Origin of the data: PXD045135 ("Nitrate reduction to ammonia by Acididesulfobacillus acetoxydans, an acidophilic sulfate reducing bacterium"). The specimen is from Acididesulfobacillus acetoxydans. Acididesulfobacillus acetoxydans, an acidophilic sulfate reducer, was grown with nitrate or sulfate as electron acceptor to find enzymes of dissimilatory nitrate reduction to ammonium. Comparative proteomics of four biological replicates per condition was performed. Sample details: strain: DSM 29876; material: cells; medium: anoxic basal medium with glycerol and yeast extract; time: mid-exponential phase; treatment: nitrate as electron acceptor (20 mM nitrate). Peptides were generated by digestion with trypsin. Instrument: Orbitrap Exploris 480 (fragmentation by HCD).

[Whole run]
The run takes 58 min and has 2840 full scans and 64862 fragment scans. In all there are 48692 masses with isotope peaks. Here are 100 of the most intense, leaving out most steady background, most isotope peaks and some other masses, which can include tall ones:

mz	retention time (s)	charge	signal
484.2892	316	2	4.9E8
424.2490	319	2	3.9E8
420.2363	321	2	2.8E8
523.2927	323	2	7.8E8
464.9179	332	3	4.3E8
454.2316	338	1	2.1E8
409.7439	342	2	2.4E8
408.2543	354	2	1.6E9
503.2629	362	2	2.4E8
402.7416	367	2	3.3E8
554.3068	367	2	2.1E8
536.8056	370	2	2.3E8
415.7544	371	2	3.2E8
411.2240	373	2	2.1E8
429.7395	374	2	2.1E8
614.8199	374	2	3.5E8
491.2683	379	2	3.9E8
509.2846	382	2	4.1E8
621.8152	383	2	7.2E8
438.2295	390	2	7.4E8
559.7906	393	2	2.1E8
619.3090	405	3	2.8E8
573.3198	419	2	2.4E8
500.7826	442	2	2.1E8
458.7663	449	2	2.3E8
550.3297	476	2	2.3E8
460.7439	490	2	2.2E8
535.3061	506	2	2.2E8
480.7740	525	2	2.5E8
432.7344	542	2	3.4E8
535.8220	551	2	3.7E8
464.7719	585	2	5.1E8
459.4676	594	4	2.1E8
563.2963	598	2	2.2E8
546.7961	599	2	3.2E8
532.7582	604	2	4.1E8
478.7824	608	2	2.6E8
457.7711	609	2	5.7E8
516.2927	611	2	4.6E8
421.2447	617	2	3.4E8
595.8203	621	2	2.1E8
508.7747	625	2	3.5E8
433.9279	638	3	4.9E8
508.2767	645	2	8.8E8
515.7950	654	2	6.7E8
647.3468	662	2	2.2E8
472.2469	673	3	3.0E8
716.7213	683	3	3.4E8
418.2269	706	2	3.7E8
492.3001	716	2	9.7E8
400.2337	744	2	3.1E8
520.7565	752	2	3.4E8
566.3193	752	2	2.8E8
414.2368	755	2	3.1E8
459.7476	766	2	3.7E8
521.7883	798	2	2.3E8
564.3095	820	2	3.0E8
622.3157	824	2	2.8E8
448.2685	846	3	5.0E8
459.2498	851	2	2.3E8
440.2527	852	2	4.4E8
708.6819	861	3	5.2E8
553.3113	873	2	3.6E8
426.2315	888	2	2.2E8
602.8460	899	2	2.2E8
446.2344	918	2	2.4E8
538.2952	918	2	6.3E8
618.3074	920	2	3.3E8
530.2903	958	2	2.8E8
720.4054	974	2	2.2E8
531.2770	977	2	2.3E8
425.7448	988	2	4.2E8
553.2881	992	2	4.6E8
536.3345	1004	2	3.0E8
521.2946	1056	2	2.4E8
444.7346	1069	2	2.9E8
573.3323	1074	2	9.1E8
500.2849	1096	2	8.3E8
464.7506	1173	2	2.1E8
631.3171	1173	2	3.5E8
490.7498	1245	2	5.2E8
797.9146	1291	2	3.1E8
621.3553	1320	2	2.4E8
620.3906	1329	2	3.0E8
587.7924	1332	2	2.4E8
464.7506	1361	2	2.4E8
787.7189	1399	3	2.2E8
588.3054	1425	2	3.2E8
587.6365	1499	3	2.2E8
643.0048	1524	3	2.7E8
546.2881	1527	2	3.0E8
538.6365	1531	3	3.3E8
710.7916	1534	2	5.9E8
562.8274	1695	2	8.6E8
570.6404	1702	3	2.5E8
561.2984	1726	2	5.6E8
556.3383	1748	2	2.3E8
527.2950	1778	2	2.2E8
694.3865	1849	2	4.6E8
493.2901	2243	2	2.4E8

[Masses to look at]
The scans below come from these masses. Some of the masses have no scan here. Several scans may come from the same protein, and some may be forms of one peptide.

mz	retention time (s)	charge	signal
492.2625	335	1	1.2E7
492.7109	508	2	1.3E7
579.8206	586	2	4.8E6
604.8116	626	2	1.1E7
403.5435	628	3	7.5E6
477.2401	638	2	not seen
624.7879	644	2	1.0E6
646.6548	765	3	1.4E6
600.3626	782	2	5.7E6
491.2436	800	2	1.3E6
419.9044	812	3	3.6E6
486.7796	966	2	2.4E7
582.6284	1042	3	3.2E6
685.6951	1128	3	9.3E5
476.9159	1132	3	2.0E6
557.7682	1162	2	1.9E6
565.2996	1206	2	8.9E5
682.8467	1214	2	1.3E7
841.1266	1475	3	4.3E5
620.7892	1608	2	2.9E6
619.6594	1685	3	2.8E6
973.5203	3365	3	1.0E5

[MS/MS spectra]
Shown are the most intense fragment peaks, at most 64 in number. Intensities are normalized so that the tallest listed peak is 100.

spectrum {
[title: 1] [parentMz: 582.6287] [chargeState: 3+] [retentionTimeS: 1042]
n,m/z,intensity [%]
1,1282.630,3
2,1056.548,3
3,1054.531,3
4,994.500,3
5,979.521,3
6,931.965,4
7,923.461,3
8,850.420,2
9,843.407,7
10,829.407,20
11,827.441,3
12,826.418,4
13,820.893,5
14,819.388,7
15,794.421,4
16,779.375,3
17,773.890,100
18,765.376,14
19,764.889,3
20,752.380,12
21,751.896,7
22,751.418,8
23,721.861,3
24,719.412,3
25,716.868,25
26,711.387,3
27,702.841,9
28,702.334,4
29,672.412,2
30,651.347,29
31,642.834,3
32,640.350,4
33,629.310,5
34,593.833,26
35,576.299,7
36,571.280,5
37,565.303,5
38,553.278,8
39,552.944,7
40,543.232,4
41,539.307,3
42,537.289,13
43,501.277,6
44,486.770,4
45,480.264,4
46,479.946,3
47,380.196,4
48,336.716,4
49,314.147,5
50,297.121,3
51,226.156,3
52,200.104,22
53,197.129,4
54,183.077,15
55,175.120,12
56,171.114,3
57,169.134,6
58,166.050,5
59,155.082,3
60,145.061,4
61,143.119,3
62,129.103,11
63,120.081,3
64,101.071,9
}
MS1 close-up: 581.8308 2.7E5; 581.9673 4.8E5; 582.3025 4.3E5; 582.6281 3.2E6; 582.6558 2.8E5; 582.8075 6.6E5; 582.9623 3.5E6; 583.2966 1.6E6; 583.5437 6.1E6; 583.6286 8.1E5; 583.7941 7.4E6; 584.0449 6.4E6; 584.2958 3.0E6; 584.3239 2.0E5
Annotated peaks:
mz,ion
101.071,Imm-Q
175.120,y1
183.077,b2-NH3
200.104,b2
297.121,b3-NH3
314.147,b3
336.716,y5²⁺
486.770,y8²⁺
537.289,y9²⁺
593.833,y10²⁺
642.834,y11-NH3²⁺
651.347,y11²⁺
672.412,y5
716.868,y12²⁺
764.889,y13-H2O²⁺
765.376,y13-NH3²⁺
773.890,y13²⁺
827.441,y7-NH3
829.407,y14-NH3²⁺
1056.548,y9-NH3
Peptide: AQNMDLTQGDREVLR 99%
Source protein: Na+/Pi-cotransporter protein (DEACI_1305, A0A8S0WF42)
Likely co-fragmented peptide: SGQPVPKPEEPMDLDATQVHR, charge 4, m/z 583.54; its peaks: b2 145.061, y4 539.307, y7 826.418, y9 1054.531, y11 1282.630

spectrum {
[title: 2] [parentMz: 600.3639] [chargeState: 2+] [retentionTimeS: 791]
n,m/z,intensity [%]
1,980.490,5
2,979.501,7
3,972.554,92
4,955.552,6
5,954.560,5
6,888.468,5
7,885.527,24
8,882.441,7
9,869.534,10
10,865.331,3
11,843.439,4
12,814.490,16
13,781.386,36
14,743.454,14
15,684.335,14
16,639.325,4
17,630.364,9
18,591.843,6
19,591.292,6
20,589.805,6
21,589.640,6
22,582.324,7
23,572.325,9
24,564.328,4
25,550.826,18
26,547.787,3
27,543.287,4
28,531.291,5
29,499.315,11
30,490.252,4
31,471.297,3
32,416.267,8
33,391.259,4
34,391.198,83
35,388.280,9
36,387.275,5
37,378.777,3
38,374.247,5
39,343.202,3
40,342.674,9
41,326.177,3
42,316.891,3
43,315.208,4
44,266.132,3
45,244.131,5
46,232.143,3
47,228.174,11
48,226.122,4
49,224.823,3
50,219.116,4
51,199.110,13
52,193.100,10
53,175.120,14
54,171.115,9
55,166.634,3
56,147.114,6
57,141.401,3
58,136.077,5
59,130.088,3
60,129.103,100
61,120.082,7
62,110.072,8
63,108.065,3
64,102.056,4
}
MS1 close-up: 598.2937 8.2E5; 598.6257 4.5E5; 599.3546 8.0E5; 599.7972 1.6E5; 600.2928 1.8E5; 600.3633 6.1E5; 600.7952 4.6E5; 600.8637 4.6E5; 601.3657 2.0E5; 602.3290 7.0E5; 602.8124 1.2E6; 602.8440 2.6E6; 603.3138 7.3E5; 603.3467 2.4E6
Annotated peaks:
mz,ion
175.120,y1
228.174,b2
315.208,b3
343.202,internal-SAAL
416.267,y3
531.291,y4
550.826,y10²⁺
591.843,p-NH3²⁺
630.364,y5
743.454,y6
814.490,y7
885.527,y8
954.560,y9-H2O
972.554,y9
Peptide: VKSAALVDIQR 99%
Source protein: ATP synthase subunit b (atpF, A0A8S0X330)

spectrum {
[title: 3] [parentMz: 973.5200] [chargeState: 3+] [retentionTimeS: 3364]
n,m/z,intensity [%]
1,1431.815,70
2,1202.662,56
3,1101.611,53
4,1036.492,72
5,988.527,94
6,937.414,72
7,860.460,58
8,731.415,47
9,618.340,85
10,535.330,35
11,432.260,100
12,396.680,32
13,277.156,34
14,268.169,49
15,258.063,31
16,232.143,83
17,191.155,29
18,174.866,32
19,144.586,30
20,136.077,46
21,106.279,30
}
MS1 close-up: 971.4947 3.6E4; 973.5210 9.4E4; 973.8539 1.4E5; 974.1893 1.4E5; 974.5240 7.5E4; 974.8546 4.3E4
Annotated peaks:
mz,ion
136.077,Imm-Y
232.143,y2
268.169,internal-VPA
277.156,b2
432.260,y4
618.340,y5
731.415,y6
860.460,y7
937.414,b8
988.527,y8
1036.492,b9
1101.611,y9
1202.662,y10
Peptide: YIDESSLEVPAVALTQTLQEIWSLGR 90%
Source protein: Na+/Pi-cotransporter protein (DEACI_1305, A0A8S0WF42)

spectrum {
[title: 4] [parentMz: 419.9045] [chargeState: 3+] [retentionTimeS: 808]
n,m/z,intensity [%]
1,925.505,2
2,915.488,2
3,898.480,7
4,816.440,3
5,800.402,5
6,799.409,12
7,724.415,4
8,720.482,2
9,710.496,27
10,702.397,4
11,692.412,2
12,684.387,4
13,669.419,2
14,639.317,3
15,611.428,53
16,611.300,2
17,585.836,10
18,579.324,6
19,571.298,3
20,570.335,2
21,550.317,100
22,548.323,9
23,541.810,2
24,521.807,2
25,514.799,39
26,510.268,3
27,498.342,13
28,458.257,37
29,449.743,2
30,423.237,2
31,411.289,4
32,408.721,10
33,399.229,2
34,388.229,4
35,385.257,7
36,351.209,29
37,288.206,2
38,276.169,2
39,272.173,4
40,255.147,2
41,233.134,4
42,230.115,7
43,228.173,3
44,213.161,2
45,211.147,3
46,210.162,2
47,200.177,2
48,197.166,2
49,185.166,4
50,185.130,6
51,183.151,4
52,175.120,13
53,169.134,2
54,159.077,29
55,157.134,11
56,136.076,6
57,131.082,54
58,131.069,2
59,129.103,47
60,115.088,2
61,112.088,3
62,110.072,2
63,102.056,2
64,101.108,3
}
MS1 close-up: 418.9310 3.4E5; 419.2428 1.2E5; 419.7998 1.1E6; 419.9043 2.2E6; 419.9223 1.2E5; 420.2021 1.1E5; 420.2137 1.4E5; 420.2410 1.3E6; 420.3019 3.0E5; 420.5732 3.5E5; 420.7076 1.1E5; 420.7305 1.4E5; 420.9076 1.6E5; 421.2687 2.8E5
Annotated peaks:
mz,ion
102.056,Imm-E
112.088,Imm-R-NH3
131.082,a2
157.134,internal-AL-CO
159.077,b2
175.120,y1
185.130,internal-AL
185.166,internal-LV-CO
213.161,internal-LV
230.115,b3
351.209,y5²⁺
399.229,internal-ALVD
408.721,y6²⁺
449.743,y7-NH3²⁺
458.257,y7²⁺
514.799,y8²⁺
550.317,y9²⁺
571.298,y4-NH3
585.836,y10²⁺
684.387,y5-NH3
799.409,y6-NH3
816.440,y6
898.480,y7-NH3
Peptide: SAALVDIQRER 99%
Source protein: ATP synthase subunit b (atpF, A0A8S0X330)
Likely co-fragmented peptide: KVLILPR, charge 2, m/z 419.80; its peaks: b2 228.173, y2 272.173, y3 385.257, y4 498.342, y5 611.428, y6 710.496

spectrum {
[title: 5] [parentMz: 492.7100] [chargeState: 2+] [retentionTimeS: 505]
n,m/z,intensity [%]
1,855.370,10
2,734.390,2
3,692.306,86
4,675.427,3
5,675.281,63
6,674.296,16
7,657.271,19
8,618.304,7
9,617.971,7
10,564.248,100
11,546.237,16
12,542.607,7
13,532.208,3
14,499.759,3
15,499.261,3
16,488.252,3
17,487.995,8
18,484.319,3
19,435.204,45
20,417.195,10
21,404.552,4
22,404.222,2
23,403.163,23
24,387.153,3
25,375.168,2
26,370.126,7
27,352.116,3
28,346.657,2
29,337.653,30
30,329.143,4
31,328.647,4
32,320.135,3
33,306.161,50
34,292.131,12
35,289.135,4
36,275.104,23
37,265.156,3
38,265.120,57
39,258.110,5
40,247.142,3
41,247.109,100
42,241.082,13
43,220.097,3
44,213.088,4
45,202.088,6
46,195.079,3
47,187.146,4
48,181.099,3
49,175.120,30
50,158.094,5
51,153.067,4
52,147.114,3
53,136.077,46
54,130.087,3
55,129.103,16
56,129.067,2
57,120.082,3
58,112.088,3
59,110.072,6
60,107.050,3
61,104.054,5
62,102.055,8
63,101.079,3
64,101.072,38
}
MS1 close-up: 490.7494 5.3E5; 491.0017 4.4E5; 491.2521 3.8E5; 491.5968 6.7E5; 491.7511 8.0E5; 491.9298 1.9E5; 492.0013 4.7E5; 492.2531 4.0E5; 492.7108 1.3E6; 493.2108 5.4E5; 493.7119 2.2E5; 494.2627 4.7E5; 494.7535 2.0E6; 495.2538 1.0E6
Annotated peaks:
mz,ion
101.072,Imm-Q
102.055,a1
104.054,Imm-M
112.088,Imm-R-NH3
136.077,Imm-Y
158.094,y1-NH3
175.120,y1
258.110,internal-QE
265.120,a2
275.104,b2-H2O
289.135,y2-NH3
292.131,internal-YQ
306.161,y2
337.653,y5-H2O²⁺
346.657,y5²⁺
387.153,internal-QEE
403.163,b3-H2O
417.195,y3-H2O
435.204,y3
532.208,b4-H2O
546.237,y4-H2O
564.248,y4
674.296,y5-H2O
675.281,y5-NH3
692.306,y5
855.370,y6
Peptide: EYQEEMR 99%
Source protein: ATP synthase subunit b (atpF, A0A8S0X330)

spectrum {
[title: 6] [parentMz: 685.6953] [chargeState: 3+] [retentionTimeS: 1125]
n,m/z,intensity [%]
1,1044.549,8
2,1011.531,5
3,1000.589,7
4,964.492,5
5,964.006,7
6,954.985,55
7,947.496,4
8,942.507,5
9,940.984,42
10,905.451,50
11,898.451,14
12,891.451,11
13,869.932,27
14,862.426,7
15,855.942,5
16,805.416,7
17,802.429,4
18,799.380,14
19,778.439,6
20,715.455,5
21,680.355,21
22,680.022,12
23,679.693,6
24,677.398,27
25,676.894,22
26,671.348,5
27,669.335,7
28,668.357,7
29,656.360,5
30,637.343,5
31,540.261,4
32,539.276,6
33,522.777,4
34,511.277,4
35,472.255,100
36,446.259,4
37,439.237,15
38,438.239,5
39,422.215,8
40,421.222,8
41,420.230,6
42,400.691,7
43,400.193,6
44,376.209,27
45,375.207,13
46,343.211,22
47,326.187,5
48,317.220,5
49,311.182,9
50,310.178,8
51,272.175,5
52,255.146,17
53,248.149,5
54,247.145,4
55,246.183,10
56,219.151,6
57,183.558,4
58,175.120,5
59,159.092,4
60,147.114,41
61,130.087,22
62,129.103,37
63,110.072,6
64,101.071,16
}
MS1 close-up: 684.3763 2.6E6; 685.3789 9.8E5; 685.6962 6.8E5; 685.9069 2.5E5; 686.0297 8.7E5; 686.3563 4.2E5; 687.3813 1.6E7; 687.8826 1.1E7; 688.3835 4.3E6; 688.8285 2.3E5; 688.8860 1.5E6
Annotated peaks:
mz,ion
101.071,a2
129.103,y1-H2O
130.087,y1-NH3
147.114,y1
246.183,y2
317.220,y3
400.193,b8²⁺
446.259,y4
522.777,y9²⁺
679.693,p-H2O³⁺
680.022,p-NH3³⁺
680.355,p-NH3³⁺ M+1
799.380,b8
805.416,b15²⁺
869.932,b16²⁺
898.451,b9
905.451,b17²⁺
954.985,b18²⁺
964.006,y17²⁺
1011.531,b10
1044.549,y9
Peptide: AGGERAQEVLNQAREEAVK 99%
Source protein: ATP synthase subunit b (atpF, A0A8S0X330)

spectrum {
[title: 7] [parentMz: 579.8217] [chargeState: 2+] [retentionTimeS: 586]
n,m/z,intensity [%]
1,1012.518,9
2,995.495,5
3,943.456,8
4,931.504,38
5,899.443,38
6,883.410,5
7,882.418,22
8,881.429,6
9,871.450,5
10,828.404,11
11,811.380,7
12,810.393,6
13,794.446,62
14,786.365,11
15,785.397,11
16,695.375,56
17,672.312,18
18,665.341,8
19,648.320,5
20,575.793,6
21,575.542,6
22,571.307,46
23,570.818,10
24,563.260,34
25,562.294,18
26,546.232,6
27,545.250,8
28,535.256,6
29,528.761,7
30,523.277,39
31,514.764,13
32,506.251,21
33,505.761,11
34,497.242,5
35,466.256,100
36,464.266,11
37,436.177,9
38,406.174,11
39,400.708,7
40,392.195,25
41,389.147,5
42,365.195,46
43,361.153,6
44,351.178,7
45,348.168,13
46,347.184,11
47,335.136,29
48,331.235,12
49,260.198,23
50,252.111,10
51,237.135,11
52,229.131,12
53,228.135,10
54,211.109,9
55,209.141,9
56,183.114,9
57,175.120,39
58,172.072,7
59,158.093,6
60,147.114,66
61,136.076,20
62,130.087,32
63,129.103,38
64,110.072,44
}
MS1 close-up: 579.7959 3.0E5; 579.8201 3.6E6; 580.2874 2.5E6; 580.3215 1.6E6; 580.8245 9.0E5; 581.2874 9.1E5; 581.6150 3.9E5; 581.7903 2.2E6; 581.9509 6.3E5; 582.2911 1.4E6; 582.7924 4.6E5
Annotated peaks:
mz,ion
110.072,Imm-H
129.103,y1-H2O
130.087,y1-NH3
136.076,Imm-Y
147.114,y1
209.141,internal-HV-CO
211.109,b2-NH3
228.135,b2
237.135,internal-HV
252.111,internal-NH
260.198,y2
331.235,y3
347.184,b3-H2O
348.168,b3-NH3
351.178,internal-NHV
365.195,b3
464.266,b4
466.256,y8²⁺
514.764,y9-NH3²⁺
523.277,y9²⁺
570.818,p-H2O²⁺
571.307,p-NH3²⁺
665.341,b6
695.375,y6
794.446,y7
810.393,b7-H2O
811.380,b7-NH3
828.404,b7
871.450,a8
881.429,b8-H2O
882.418,b8-NH3
899.443,b8
931.504,y8
995.495,b9-NH3
1012.518,b9
Peptide: LNHVNSYAIK 99%
Source protein: Beta-lactamase domain-containing protein (DEACI_1881, A0A8S0W320)

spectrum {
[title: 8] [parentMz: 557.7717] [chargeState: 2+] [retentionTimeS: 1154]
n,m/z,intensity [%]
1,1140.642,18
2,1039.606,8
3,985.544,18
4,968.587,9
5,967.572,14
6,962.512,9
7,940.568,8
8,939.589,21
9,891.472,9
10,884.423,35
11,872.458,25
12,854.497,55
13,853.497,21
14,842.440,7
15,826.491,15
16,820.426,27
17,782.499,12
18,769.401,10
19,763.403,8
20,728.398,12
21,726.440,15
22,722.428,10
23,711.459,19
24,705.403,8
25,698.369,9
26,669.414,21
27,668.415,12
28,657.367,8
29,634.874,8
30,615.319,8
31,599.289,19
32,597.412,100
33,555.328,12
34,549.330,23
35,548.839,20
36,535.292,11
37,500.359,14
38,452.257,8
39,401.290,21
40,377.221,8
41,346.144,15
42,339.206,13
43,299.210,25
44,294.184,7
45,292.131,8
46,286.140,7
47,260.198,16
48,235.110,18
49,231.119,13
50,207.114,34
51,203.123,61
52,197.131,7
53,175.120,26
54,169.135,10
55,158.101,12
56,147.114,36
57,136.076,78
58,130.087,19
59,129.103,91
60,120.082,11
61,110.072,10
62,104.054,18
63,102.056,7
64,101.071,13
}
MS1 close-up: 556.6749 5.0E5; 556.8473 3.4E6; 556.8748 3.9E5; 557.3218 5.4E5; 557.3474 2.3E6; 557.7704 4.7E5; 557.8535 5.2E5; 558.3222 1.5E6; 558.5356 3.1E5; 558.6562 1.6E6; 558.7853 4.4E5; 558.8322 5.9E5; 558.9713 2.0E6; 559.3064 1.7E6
Annotated peaks:
mz,ion
104.054,Imm-M
120.082,Imm-F
129.103,y1-H2O
130.087,y1-NH3
147.114,y1
203.123,a2
231.119,b2
294.184,y2
346.144,b3
377.221,y3-CH4SO
535.292,y5-CH4SO
599.289,y5
698.369,y6
769.401,y7
820.426,y8-CH4SO
884.423,y8
Peptide: MVDAVSAM[Oxidation]FK 99%
Source protein: Beta-lactamase domain-containing protein (DEACI_1881, A0A8S0W320)
Likely co-fragmented peptide: YAGLKTEQANPVILR, charge 3, m/z 558.32; its peaks: y1 175.120, b2 235.110, b3 292.131, y3 401.290, y4 500.359, y5 597.412, y6 711.459, b7 763.403, y7 782.499, y10 1140.642

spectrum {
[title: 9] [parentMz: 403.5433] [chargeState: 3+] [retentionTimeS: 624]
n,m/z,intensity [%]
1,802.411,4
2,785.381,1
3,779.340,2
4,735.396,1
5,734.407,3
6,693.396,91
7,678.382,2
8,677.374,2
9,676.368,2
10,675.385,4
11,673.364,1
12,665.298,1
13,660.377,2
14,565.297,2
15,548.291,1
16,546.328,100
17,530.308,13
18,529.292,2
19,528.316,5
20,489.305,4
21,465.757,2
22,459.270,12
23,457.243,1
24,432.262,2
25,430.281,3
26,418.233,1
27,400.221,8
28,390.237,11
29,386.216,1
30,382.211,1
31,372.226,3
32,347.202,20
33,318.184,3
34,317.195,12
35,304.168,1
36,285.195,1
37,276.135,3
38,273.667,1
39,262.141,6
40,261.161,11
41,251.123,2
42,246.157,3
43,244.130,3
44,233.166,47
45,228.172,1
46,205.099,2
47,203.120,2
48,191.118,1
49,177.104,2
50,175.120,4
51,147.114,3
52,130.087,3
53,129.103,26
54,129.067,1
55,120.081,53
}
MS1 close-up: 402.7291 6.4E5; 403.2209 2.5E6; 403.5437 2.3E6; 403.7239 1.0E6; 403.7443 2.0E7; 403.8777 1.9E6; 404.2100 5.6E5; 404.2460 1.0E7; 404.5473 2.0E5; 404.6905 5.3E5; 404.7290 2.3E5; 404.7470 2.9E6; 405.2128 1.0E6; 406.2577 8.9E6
Annotated peaks:
mz,ion
120.081,Imm-F
175.120,y1
246.157,y2
251.123,a2
317.195,y3
430.281,y4
457.243,y8-NH3²⁺
465.757,y8²⁺
665.298,b5
673.364,y6
779.340,b6
785.381,y7-NH3
802.411,y7
Peptide: FMKEENIAAR 99%
Source protein: Beta-lactamase domain-containing protein (DEACI_1881, A0A8S0W320)
Likely co-fragmented peptide: IFGVKDK, charge 2, m/z 403.75; its peaks: y1 147.114, b2 261.161, y2 262.141, b3 318.184, y3 390.237, y4 489.305, y5 546.328, b6 660.377, y6 693.396

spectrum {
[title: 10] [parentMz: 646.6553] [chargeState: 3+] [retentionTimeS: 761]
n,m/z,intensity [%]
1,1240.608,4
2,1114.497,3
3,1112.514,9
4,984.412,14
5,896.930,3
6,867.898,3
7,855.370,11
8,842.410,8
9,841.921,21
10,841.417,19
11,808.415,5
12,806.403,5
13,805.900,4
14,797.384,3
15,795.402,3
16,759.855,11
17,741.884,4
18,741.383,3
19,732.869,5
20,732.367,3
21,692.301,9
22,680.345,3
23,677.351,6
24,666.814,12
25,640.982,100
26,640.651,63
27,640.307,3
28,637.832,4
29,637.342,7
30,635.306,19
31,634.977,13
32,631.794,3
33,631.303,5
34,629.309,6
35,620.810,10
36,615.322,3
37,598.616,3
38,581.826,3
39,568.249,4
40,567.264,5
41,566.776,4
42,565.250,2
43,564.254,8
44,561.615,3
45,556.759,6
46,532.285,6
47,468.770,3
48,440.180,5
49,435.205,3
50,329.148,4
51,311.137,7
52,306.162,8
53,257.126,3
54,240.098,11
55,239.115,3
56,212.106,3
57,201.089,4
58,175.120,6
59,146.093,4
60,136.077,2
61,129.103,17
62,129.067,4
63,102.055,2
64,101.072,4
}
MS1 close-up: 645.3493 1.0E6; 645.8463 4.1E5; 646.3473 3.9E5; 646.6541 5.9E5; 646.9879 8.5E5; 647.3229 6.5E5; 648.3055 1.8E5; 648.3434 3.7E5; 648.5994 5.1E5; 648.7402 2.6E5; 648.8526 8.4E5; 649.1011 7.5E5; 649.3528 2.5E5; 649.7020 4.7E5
Compared with scan 5, the neutral mass is about 953.54 Da heavier. The peaks in common include that scan's y1, y2, y3, y4, y5 and y6.
Annotated peaks:
mz,ion
101.072,a1
102.055,Imm-E
136.077,Imm-Y
175.120,y1
201.089,internal-AE
239.115,b2-H2O
240.098,b2-NH3
257.126,b2
306.162,y2
311.137,b3-NH3
329.148,internal-QAE
435.205,y3
440.180,b4-NH3
468.770,b8-H2O²⁺
556.759,y8²⁺
564.254,y4
567.264,b5-H2O
568.249,b5-NH3
615.322,b10-NH3²⁺
620.810,y9²⁺
640.651,p-H2O³⁺
640.982,p-NH3³⁺
677.351,y10²⁺
680.345,b6-H2O
692.301,y5
732.367,y11-H2O²⁺
732.869,y11-NH3²⁺
741.383,y11²⁺
741.884,y11²⁺ M+1
797.384,y12-NH3²⁺
805.900,y12²⁺
806.403,y12²⁺ M+1
841.417,y13²⁺
841.921,y13²⁺ M+1
855.370,y6
896.930,y14-NH3²⁺
984.412,y7
1112.514,y8
1240.608,y9
Peptide: QQAEQIKKEYQEEMR 99%
Source protein: ATP synthase subunit b (atpF, A0A8S0X330)

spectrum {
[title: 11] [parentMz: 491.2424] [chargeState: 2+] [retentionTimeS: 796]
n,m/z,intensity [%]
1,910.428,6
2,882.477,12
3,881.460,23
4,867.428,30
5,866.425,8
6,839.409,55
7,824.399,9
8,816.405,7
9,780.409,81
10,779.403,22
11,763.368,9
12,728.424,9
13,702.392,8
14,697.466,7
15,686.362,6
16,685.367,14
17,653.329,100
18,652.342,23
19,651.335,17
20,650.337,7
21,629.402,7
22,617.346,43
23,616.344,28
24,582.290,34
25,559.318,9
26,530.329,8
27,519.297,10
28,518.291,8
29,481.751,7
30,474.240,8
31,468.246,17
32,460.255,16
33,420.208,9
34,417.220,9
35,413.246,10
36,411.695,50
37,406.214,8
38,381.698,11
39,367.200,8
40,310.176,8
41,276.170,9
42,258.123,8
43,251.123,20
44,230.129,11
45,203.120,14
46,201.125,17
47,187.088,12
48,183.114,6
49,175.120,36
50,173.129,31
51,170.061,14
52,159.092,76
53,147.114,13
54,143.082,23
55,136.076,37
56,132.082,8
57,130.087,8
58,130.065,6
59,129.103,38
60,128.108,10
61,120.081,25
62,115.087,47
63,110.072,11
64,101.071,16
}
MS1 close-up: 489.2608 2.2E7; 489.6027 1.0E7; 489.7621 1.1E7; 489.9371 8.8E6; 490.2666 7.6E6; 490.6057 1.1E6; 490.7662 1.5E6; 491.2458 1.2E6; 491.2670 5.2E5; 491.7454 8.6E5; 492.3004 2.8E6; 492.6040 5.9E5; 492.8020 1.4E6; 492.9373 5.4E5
Annotated peaks:
mz,ion
115.087,a2
129.103,y1-H2O
130.087,y1-NH3
136.076,Imm-Y
143.082,b2
147.114,y1
159.092,Imm-W
310.176,y2
367.200,y3
411.695,y7-NH3²⁺
420.208,y7²⁺
468.246,y4
582.290,y5
653.329,y6
839.409,y7
Peptide: AAWANTGYK 90%
Source protein: Na+/Pi-cotransporter protein (DEACI_1305, A0A8S0WF42)

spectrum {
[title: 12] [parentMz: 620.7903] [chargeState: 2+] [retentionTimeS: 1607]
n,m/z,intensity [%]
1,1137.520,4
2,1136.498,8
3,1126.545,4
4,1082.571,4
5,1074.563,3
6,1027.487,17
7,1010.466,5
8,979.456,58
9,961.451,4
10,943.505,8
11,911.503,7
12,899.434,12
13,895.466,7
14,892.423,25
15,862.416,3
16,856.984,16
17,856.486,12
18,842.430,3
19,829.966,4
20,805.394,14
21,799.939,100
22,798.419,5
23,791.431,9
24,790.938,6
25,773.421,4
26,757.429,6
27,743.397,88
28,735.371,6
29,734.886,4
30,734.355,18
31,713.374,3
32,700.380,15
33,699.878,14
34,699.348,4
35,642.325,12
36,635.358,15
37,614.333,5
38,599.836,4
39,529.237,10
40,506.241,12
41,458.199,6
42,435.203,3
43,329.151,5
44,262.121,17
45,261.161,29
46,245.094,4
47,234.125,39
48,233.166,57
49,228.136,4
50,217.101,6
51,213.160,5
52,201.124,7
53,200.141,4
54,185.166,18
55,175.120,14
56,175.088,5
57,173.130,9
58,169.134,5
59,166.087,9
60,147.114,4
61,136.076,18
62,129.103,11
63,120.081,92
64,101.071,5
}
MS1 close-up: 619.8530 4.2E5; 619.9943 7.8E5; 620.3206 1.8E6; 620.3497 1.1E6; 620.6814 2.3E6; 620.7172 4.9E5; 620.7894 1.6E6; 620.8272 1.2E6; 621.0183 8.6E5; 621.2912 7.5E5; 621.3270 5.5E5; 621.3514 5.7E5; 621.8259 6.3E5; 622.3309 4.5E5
Annotated peaks:
mz,ion
120.081,Imm-F
175.120,y1
234.125,a2
245.094,b2-NH3
262.121,b2
435.203,y3
506.241,y4
734.355,y6
805.394,y7
892.423,y8
961.451,y9-H2O
979.456,y9
Peptide: NFSSALDAMER 99%
Source protein: Na+/Pi-cotransporter protein (DEACI_1305, A0A8S0WF42)
Likely co-fragmented peptide: LVQGERDLYF, charge 2, m/z 620.32; its peaks: y1 166.087, b2 213.160, y2 329.151, b7 798.419, y7 899.434, b8 911.503, y8 1027.487, b9 1074.563

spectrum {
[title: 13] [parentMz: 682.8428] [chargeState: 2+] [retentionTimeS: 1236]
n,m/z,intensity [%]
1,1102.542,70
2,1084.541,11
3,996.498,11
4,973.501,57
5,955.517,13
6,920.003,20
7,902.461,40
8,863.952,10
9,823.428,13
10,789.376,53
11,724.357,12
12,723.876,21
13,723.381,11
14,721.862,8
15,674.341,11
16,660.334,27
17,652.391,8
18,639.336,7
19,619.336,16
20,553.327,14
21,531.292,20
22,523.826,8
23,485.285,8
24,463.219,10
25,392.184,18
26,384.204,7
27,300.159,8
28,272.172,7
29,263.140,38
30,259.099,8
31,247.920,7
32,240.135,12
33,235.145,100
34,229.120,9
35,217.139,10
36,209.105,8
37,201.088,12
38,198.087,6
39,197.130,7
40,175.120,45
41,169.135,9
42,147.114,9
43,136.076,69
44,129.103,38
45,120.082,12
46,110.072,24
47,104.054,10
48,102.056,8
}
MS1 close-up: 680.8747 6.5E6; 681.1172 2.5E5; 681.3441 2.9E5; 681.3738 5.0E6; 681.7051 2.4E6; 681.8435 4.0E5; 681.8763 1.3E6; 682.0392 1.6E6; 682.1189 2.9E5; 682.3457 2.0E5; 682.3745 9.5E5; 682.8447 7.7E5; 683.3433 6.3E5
Annotated peaks:
mz,ion
102.056,Imm-E
136.076,Imm-Y
175.120,y1
201.088,internal-EA
229.120,internal-VE
235.145,a2
263.140,b2
300.159,internal-VEA
392.184,b3
463.219,b4
531.292,y4
660.334,y5
789.376,y6
902.461,y7
973.501,y8
1084.541,y9-H2O
1102.542,y9
Peptide: YVEALEEENIR 99%
Source protein: DNA replication initiation control protein YabA (DEACI_0502, A0A8S0W1T5)

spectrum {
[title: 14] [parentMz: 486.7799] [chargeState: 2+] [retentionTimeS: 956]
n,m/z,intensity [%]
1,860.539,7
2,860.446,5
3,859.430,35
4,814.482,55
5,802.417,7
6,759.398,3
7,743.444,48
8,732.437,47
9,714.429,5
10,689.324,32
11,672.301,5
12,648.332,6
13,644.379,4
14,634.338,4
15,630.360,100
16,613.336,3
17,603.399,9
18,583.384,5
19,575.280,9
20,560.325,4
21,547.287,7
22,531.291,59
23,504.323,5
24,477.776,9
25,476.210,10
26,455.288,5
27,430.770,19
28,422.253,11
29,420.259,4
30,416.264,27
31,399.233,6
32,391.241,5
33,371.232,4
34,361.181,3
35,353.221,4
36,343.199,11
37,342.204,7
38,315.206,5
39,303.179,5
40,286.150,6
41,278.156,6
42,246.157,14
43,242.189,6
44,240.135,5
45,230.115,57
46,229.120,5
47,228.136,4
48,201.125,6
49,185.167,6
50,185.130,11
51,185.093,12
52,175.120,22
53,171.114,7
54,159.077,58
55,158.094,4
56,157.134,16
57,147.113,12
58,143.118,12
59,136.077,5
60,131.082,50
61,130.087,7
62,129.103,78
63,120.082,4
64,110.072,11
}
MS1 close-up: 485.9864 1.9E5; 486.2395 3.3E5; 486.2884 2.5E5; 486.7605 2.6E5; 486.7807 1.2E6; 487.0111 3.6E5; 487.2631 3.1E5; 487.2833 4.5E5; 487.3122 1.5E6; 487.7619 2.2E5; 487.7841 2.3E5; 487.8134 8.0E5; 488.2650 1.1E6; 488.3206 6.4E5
Relative to scan 2, this peptide measures about 227.17 Da lighter. The peaks in common include that scan's y1, y3, y4, y5, y6 and y7.
Annotated peaks:
mz,ion
131.082,a2
157.134,internal-AL-CO
158.094,y1-NH3
159.077,b2
175.120,y1
185.130,internal-AL
201.125,internal-DI-CO
229.120,internal-DI
230.115,b3
286.150,y2-NH3
303.179,y2
315.206,a4
343.199,b4
399.233,y3-NH3
416.264,y3
477.776,p-H2O²⁺
531.291,y4
613.336,y5-NH3
630.360,y5
743.444,y6
814.482,y7
Peptide: SAALVDIQR 99%
Source protein: ATP synthase subunit b (atpF, A0A8S0X330)
Likely co-fragmented peptide: LKEVILMK, charge 2, m/z 487.31; its peaks: y1 147.113, b2 242.189, y2 278.156, b3 371.232, y3 391.241, y4 504.323, b5 583.384, y6 732.437

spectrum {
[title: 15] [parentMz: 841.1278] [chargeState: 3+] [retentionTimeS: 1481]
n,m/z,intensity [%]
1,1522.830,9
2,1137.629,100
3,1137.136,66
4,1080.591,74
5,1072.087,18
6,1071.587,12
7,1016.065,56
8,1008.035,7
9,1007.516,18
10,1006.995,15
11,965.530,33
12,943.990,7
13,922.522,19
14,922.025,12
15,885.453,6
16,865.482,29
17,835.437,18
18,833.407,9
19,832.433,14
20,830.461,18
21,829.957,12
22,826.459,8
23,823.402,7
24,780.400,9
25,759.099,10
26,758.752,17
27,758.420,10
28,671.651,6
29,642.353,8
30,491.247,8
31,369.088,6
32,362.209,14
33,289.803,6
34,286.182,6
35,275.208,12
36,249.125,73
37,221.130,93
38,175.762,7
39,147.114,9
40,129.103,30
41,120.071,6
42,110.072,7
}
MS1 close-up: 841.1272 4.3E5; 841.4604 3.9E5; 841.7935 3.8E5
Annotated peaks:
mz,ion
129.103,y1-H2O
147.114,y1
221.130,a2
249.125,b2
275.208,y2
362.209,b3
491.247,b4
758.420,y20³⁺
758.752,y20³⁺ M+1
829.957,y14²⁺
830.461,y14²⁺ M+1
835.437,p-NH3³⁺
865.482,y15²⁺
922.025,y16²⁺
922.522,y16²⁺ M+1
965.530,y17²⁺
1016.065,y18²⁺
1071.587,y19-H2O²⁺
1072.087,y19-NH3²⁺
1080.591,y19²⁺
1137.136,y20²⁺
1137.629,y20²⁺ M+1
Peptide: TFIETSLATAEKEKQQAEQIKK 90%
Source protein: ATP synthase subunit b (atpF, A0A8S0X330)

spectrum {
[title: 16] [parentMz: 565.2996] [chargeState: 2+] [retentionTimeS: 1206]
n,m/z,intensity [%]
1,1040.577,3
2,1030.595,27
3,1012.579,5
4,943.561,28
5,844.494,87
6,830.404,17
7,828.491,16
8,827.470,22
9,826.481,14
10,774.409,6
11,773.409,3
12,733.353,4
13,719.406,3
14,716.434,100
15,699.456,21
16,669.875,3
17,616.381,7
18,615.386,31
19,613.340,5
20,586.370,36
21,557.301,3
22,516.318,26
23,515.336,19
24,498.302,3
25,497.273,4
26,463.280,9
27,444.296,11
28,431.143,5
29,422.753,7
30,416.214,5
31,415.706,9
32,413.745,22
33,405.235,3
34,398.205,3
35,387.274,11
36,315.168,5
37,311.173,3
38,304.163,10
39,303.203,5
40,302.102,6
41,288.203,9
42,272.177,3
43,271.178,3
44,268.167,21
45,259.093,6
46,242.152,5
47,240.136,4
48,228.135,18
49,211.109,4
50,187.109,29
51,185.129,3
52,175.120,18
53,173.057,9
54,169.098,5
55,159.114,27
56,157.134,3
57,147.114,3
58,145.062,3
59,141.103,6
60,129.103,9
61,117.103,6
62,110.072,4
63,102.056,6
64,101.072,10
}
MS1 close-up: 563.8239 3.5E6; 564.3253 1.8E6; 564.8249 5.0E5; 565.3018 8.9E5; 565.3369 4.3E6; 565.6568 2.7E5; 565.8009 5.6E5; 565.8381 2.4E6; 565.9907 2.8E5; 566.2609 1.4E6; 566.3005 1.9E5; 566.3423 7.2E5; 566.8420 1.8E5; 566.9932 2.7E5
Annotated peaks:
mz,ion
102.056,Imm-E
145.062,a2
173.057,b2
175.120,y1
228.135,internal-AGV
271.178,y2-NH3
288.203,y2
302.102,b3
387.274,y3
431.143,b4
444.296,y4
498.302,y5-NH3
515.336,y5
586.370,y6
699.456,y7
828.491,y8
Peptide: GDEELAAGVIR 99%
Source protein: Na+/Pi-cotransporter protein (DEACI_1305, A0A8S0WF42)
Likely co-fragmented peptide: VSVQTVEVIR, charge 2, m/z 565.33; its peaks: b2 187.109, y4 516.318, y5 615.386, y6 716.434, y7 844.494, y8 943.561, y9 1030.595

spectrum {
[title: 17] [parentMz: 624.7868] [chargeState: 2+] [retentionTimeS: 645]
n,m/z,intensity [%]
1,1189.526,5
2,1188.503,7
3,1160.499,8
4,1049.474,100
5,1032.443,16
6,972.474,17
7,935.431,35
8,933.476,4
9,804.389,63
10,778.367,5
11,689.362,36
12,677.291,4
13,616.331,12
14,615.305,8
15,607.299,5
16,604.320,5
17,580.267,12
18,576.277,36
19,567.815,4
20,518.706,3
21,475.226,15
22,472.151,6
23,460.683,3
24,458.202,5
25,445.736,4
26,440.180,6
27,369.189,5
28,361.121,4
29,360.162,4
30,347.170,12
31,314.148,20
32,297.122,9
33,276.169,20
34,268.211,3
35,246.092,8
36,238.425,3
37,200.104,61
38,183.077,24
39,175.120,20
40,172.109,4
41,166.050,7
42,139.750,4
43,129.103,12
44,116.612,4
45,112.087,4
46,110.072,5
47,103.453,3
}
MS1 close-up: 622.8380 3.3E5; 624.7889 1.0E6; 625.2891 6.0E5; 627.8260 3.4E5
Relative to scan 1, this peptide measures about 497.31 Da lighter. Shared peaks include scan 1's b2, b3 and y1.
Annotated peaks:
mz,ion
112.087,Imm-R-NH3
172.109,a2
175.120,y1
183.077,b2-NH3
200.104,b2
246.092,internal-NM
297.122,b3-NH3
314.148,b3
347.170,y3
360.162,internal-MDL
361.121,internal-NMD
458.202,y4-NH3
475.226,y4
576.277,y5
580.267,y10-H2O²⁺
689.362,y6
804.389,y7
935.431,y8
1032.443,y9-NH3
1049.474,y9
1160.499,y10-NH3
Peptide: AQNMDLTQGDR 99%
Source protein: Na+/Pi-cotransporter protein (DEACI_1305, A0A8S0WF42)

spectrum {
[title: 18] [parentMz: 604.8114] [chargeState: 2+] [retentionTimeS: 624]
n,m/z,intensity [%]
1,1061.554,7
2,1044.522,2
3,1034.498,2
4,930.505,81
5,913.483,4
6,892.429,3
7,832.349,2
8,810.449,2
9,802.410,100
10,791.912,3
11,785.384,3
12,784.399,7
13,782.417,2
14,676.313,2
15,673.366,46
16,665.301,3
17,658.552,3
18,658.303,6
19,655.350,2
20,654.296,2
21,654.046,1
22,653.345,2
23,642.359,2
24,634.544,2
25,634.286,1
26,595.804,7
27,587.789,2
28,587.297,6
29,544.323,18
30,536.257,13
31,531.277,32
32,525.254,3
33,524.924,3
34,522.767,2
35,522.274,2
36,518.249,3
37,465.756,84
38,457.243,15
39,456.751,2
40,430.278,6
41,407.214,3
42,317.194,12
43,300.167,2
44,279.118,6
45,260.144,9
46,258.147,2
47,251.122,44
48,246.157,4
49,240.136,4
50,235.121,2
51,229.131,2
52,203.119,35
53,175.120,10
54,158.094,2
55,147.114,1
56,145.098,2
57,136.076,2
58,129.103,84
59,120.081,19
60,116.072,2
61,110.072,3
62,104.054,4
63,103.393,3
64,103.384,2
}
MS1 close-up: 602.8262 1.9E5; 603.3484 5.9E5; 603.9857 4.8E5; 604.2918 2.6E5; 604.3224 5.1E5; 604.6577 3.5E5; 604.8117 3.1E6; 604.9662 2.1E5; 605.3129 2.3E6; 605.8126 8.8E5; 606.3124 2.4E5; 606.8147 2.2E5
Same neutral mass as scan 9, at another charge and at about the same time. Recurring here: that scan's b5, y1, y2, y3, y4, y6, y7 and y8²⁺.
Annotated peaks:
mz,ion
104.054,Imm-M
120.081,Imm-F
158.094,y1-NH3
175.120,y1
229.131,y2-NH3
240.136,internal-KE-H2O
246.157,y2
251.122,a2
258.147,internal-KE
260.144,internal-MK
279.118,b2
300.167,y3-NH3
317.194,y3
407.214,b3
430.278,y4
456.751,y8-H2O²⁺
457.243,y8-NH3²⁺
465.756,y8²⁺
518.249,b4-H2O
522.274,y9-H2O²⁺
522.767,y9-NH3²⁺
531.277,y9²⁺
536.257,b4
544.323,y5
595.804,p-H2O²⁺
655.350,y6-H2O
665.301,b5
673.366,y6
784.399,y7-H2O
785.384,y7-NH3
802.410,y7
892.429,b7
913.483,y8-NH3
930.505,y8
1034.498,b9
1044.522,y9-NH3
1061.554,y9
Peptide: FMKEENIAAR 99%
Source protein: Beta-lactamase domain-containing protein (DEACI_1881, A0A8S0W320)

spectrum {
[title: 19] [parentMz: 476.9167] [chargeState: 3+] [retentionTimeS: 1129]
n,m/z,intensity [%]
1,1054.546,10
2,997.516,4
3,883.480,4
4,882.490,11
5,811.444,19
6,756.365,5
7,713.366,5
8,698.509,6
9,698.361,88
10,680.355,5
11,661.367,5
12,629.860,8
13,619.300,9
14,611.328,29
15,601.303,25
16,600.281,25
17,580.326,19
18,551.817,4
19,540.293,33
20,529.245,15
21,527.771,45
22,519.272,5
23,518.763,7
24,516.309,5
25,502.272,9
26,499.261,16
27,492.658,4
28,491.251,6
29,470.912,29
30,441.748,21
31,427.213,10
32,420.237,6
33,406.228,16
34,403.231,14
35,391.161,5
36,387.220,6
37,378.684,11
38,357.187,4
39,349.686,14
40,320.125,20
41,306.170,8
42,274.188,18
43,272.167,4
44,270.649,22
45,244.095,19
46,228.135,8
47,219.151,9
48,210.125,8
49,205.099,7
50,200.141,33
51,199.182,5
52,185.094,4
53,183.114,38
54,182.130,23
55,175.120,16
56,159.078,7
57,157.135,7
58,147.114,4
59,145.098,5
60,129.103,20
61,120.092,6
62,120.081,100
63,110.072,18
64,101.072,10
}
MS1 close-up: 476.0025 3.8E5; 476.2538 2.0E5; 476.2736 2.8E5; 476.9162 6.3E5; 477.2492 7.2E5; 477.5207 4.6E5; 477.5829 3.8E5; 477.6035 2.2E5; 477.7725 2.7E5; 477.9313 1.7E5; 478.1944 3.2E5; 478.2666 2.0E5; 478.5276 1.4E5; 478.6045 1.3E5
Annotated peaks:
mz,ion
101.072,a1
110.072,Imm-H
120.081,Imm-F
159.078,internal-SA
175.120,y1
200.141,a2
205.099,internal-FG
210.125,b2-H2O
228.135,b2
244.095,internal-GDA
270.649,y4²⁺
274.188,y2
306.170,y5²⁺
320.125,internal-FGD
349.686,y6²⁺
357.187,b3-H2O
391.161,internal-FGDA
403.231,y3
406.228,y7²⁺
441.748,y8²⁺
470.912,p-H2O³⁺
499.261,y9²⁺
518.763,y10-H2O²⁺
527.771,y10²⁺
529.245,b5-H2O
540.293,y4
600.281,b6-H2O
601.303,y11²⁺
611.328,y5
619.300,b12-NH3²⁺
680.355,y6-H2O
698.361,y6
713.366,b7-H2O
811.444,y7
882.490,y8
997.516,y9
1054.546,y10
Peptide: QVFGDALSAHEVR 99%
Source protein: Beta-lactamase domain-containing protein (DEACI_1881, A0A8S0W320)

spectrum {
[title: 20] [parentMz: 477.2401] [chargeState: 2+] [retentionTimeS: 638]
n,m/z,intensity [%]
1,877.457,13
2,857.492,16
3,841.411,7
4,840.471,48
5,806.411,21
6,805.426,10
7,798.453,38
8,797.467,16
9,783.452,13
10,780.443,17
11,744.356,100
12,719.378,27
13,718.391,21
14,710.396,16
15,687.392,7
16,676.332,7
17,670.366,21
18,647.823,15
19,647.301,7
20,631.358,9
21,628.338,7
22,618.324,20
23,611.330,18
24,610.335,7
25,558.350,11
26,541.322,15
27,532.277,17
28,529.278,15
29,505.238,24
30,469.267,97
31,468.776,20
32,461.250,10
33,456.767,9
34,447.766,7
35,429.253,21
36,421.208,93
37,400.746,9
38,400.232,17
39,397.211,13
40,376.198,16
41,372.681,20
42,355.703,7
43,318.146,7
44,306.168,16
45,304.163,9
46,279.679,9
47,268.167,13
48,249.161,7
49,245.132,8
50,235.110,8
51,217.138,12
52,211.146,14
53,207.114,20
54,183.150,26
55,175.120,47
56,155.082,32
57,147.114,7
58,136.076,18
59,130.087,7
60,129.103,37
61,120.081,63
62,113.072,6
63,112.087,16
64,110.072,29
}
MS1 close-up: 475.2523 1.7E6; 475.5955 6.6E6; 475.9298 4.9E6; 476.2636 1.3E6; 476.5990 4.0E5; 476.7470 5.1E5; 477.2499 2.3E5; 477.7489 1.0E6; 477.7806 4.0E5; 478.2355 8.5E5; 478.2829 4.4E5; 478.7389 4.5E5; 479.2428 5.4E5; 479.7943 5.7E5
Annotated peaks:
mz,ion
112.087,Imm-R-NH3
120.081,Imm-F
175.120,y1
207.114,a2
235.110,b2
318.146,b3-H2O
376.198,y4
505.238,y5
618.324,y6
719.378,y7
806.411,y8
Peptide: FSTLEGGSR 99%
Source protein: Beta-lactamase domain-containing protein (DEACI_1881, A0A8S0W320)
Likely co-fragmented peptide: LPPDVEER, charge 2, m/z 477.75; its peaks: b2 211.146, y2 304.163, y4 532.277, y5 647.301, y6 744.356, y7 841.411

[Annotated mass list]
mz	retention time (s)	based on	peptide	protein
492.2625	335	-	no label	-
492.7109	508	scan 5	EYQEEMR	atpF
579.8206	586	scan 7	LNHVNSYAIK	Beta-lactamase domain-containing protein (A0A8S0W320)
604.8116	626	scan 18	FMKEENIAAR	Beta-lactamase domain-containing protein (A0A8S0W320)
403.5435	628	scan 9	FMKEENIAAR	Beta-lactamase domain-containing protein (A0A8S0W320)
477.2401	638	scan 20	FSTLEGGSR	Beta-lactamase domain-containing protein (A0A8S0W320)
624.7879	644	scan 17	AQNMDLTQGDR	Na+/Pi-cotransporter protein (A0A8S0WF42)
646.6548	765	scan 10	QQAEQIKKEYQEEMR	atpF
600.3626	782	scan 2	VKSAALVDIQR	atpF
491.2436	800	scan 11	AAWANTGYK	Na+/Pi-cotransporter protein (A0A8S0WF42)
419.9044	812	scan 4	SAALVDIQRER	atpF
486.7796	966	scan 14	SAALVDIQR	atpF
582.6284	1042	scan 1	AQNMDLTQGDREVLR	Na+/Pi-cotransporter protein (A0A8S0WF42)
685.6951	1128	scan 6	AGGERAQEVLNQAREEAVK	atpF
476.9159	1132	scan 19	QVFGDALSAHEVR	Beta-lactamase domain-containing protein (A0A8S0W320)
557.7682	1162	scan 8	MVDAVSAM[Oxidation]FK	Beta-lactamase domain-containing protein (A0A8S0W320)
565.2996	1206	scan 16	GDEELAAGVIR	Na+/Pi-cotransporter protein (A0A8S0WF42)
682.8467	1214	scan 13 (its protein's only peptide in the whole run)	YVEALEEENIR	DNA replication initiation control protein YabA (A0A8S0W1T5) (rests on one peptide)
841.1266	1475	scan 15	TFIETSLATAEKEKQQAEQIKK	atpF
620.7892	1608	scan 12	NFSSALDAMER	Na+/Pi-cotransporter protein (A0A8S0WF42)
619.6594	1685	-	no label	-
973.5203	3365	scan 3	YIDESSLEVPAVALTQTLQEIWSLGR	Na+/Pi-cotransporter protein (A0A8S0WF42)

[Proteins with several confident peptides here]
- Scans 1, 3, 11, 12, 16 and 17: 6 peptides of Na+/Pi-cotransporter protein (DEACI_1305, A0A8S0WF42). These scans cover residues 226-234, 307-332, 420-434 and 443-464 of its 529 residues.
- Scans 2, 4, 5, 6, 10, 14 and 15: 7 peptides of ATP synthase subunit b (atpF, A0A8S0X330). These scans cover residues 40-68 and 84-115 of its 162 residues.
- Scans 7, 8, 9, 18, 19 and 20: 5 peptides of Beta-lactamase domain-containing protein (DEACI_1881, A0A8S0W320). These scans cover residues 20-29, 53-62, 112-121, 150-158 and 277-289 of its 323 residues.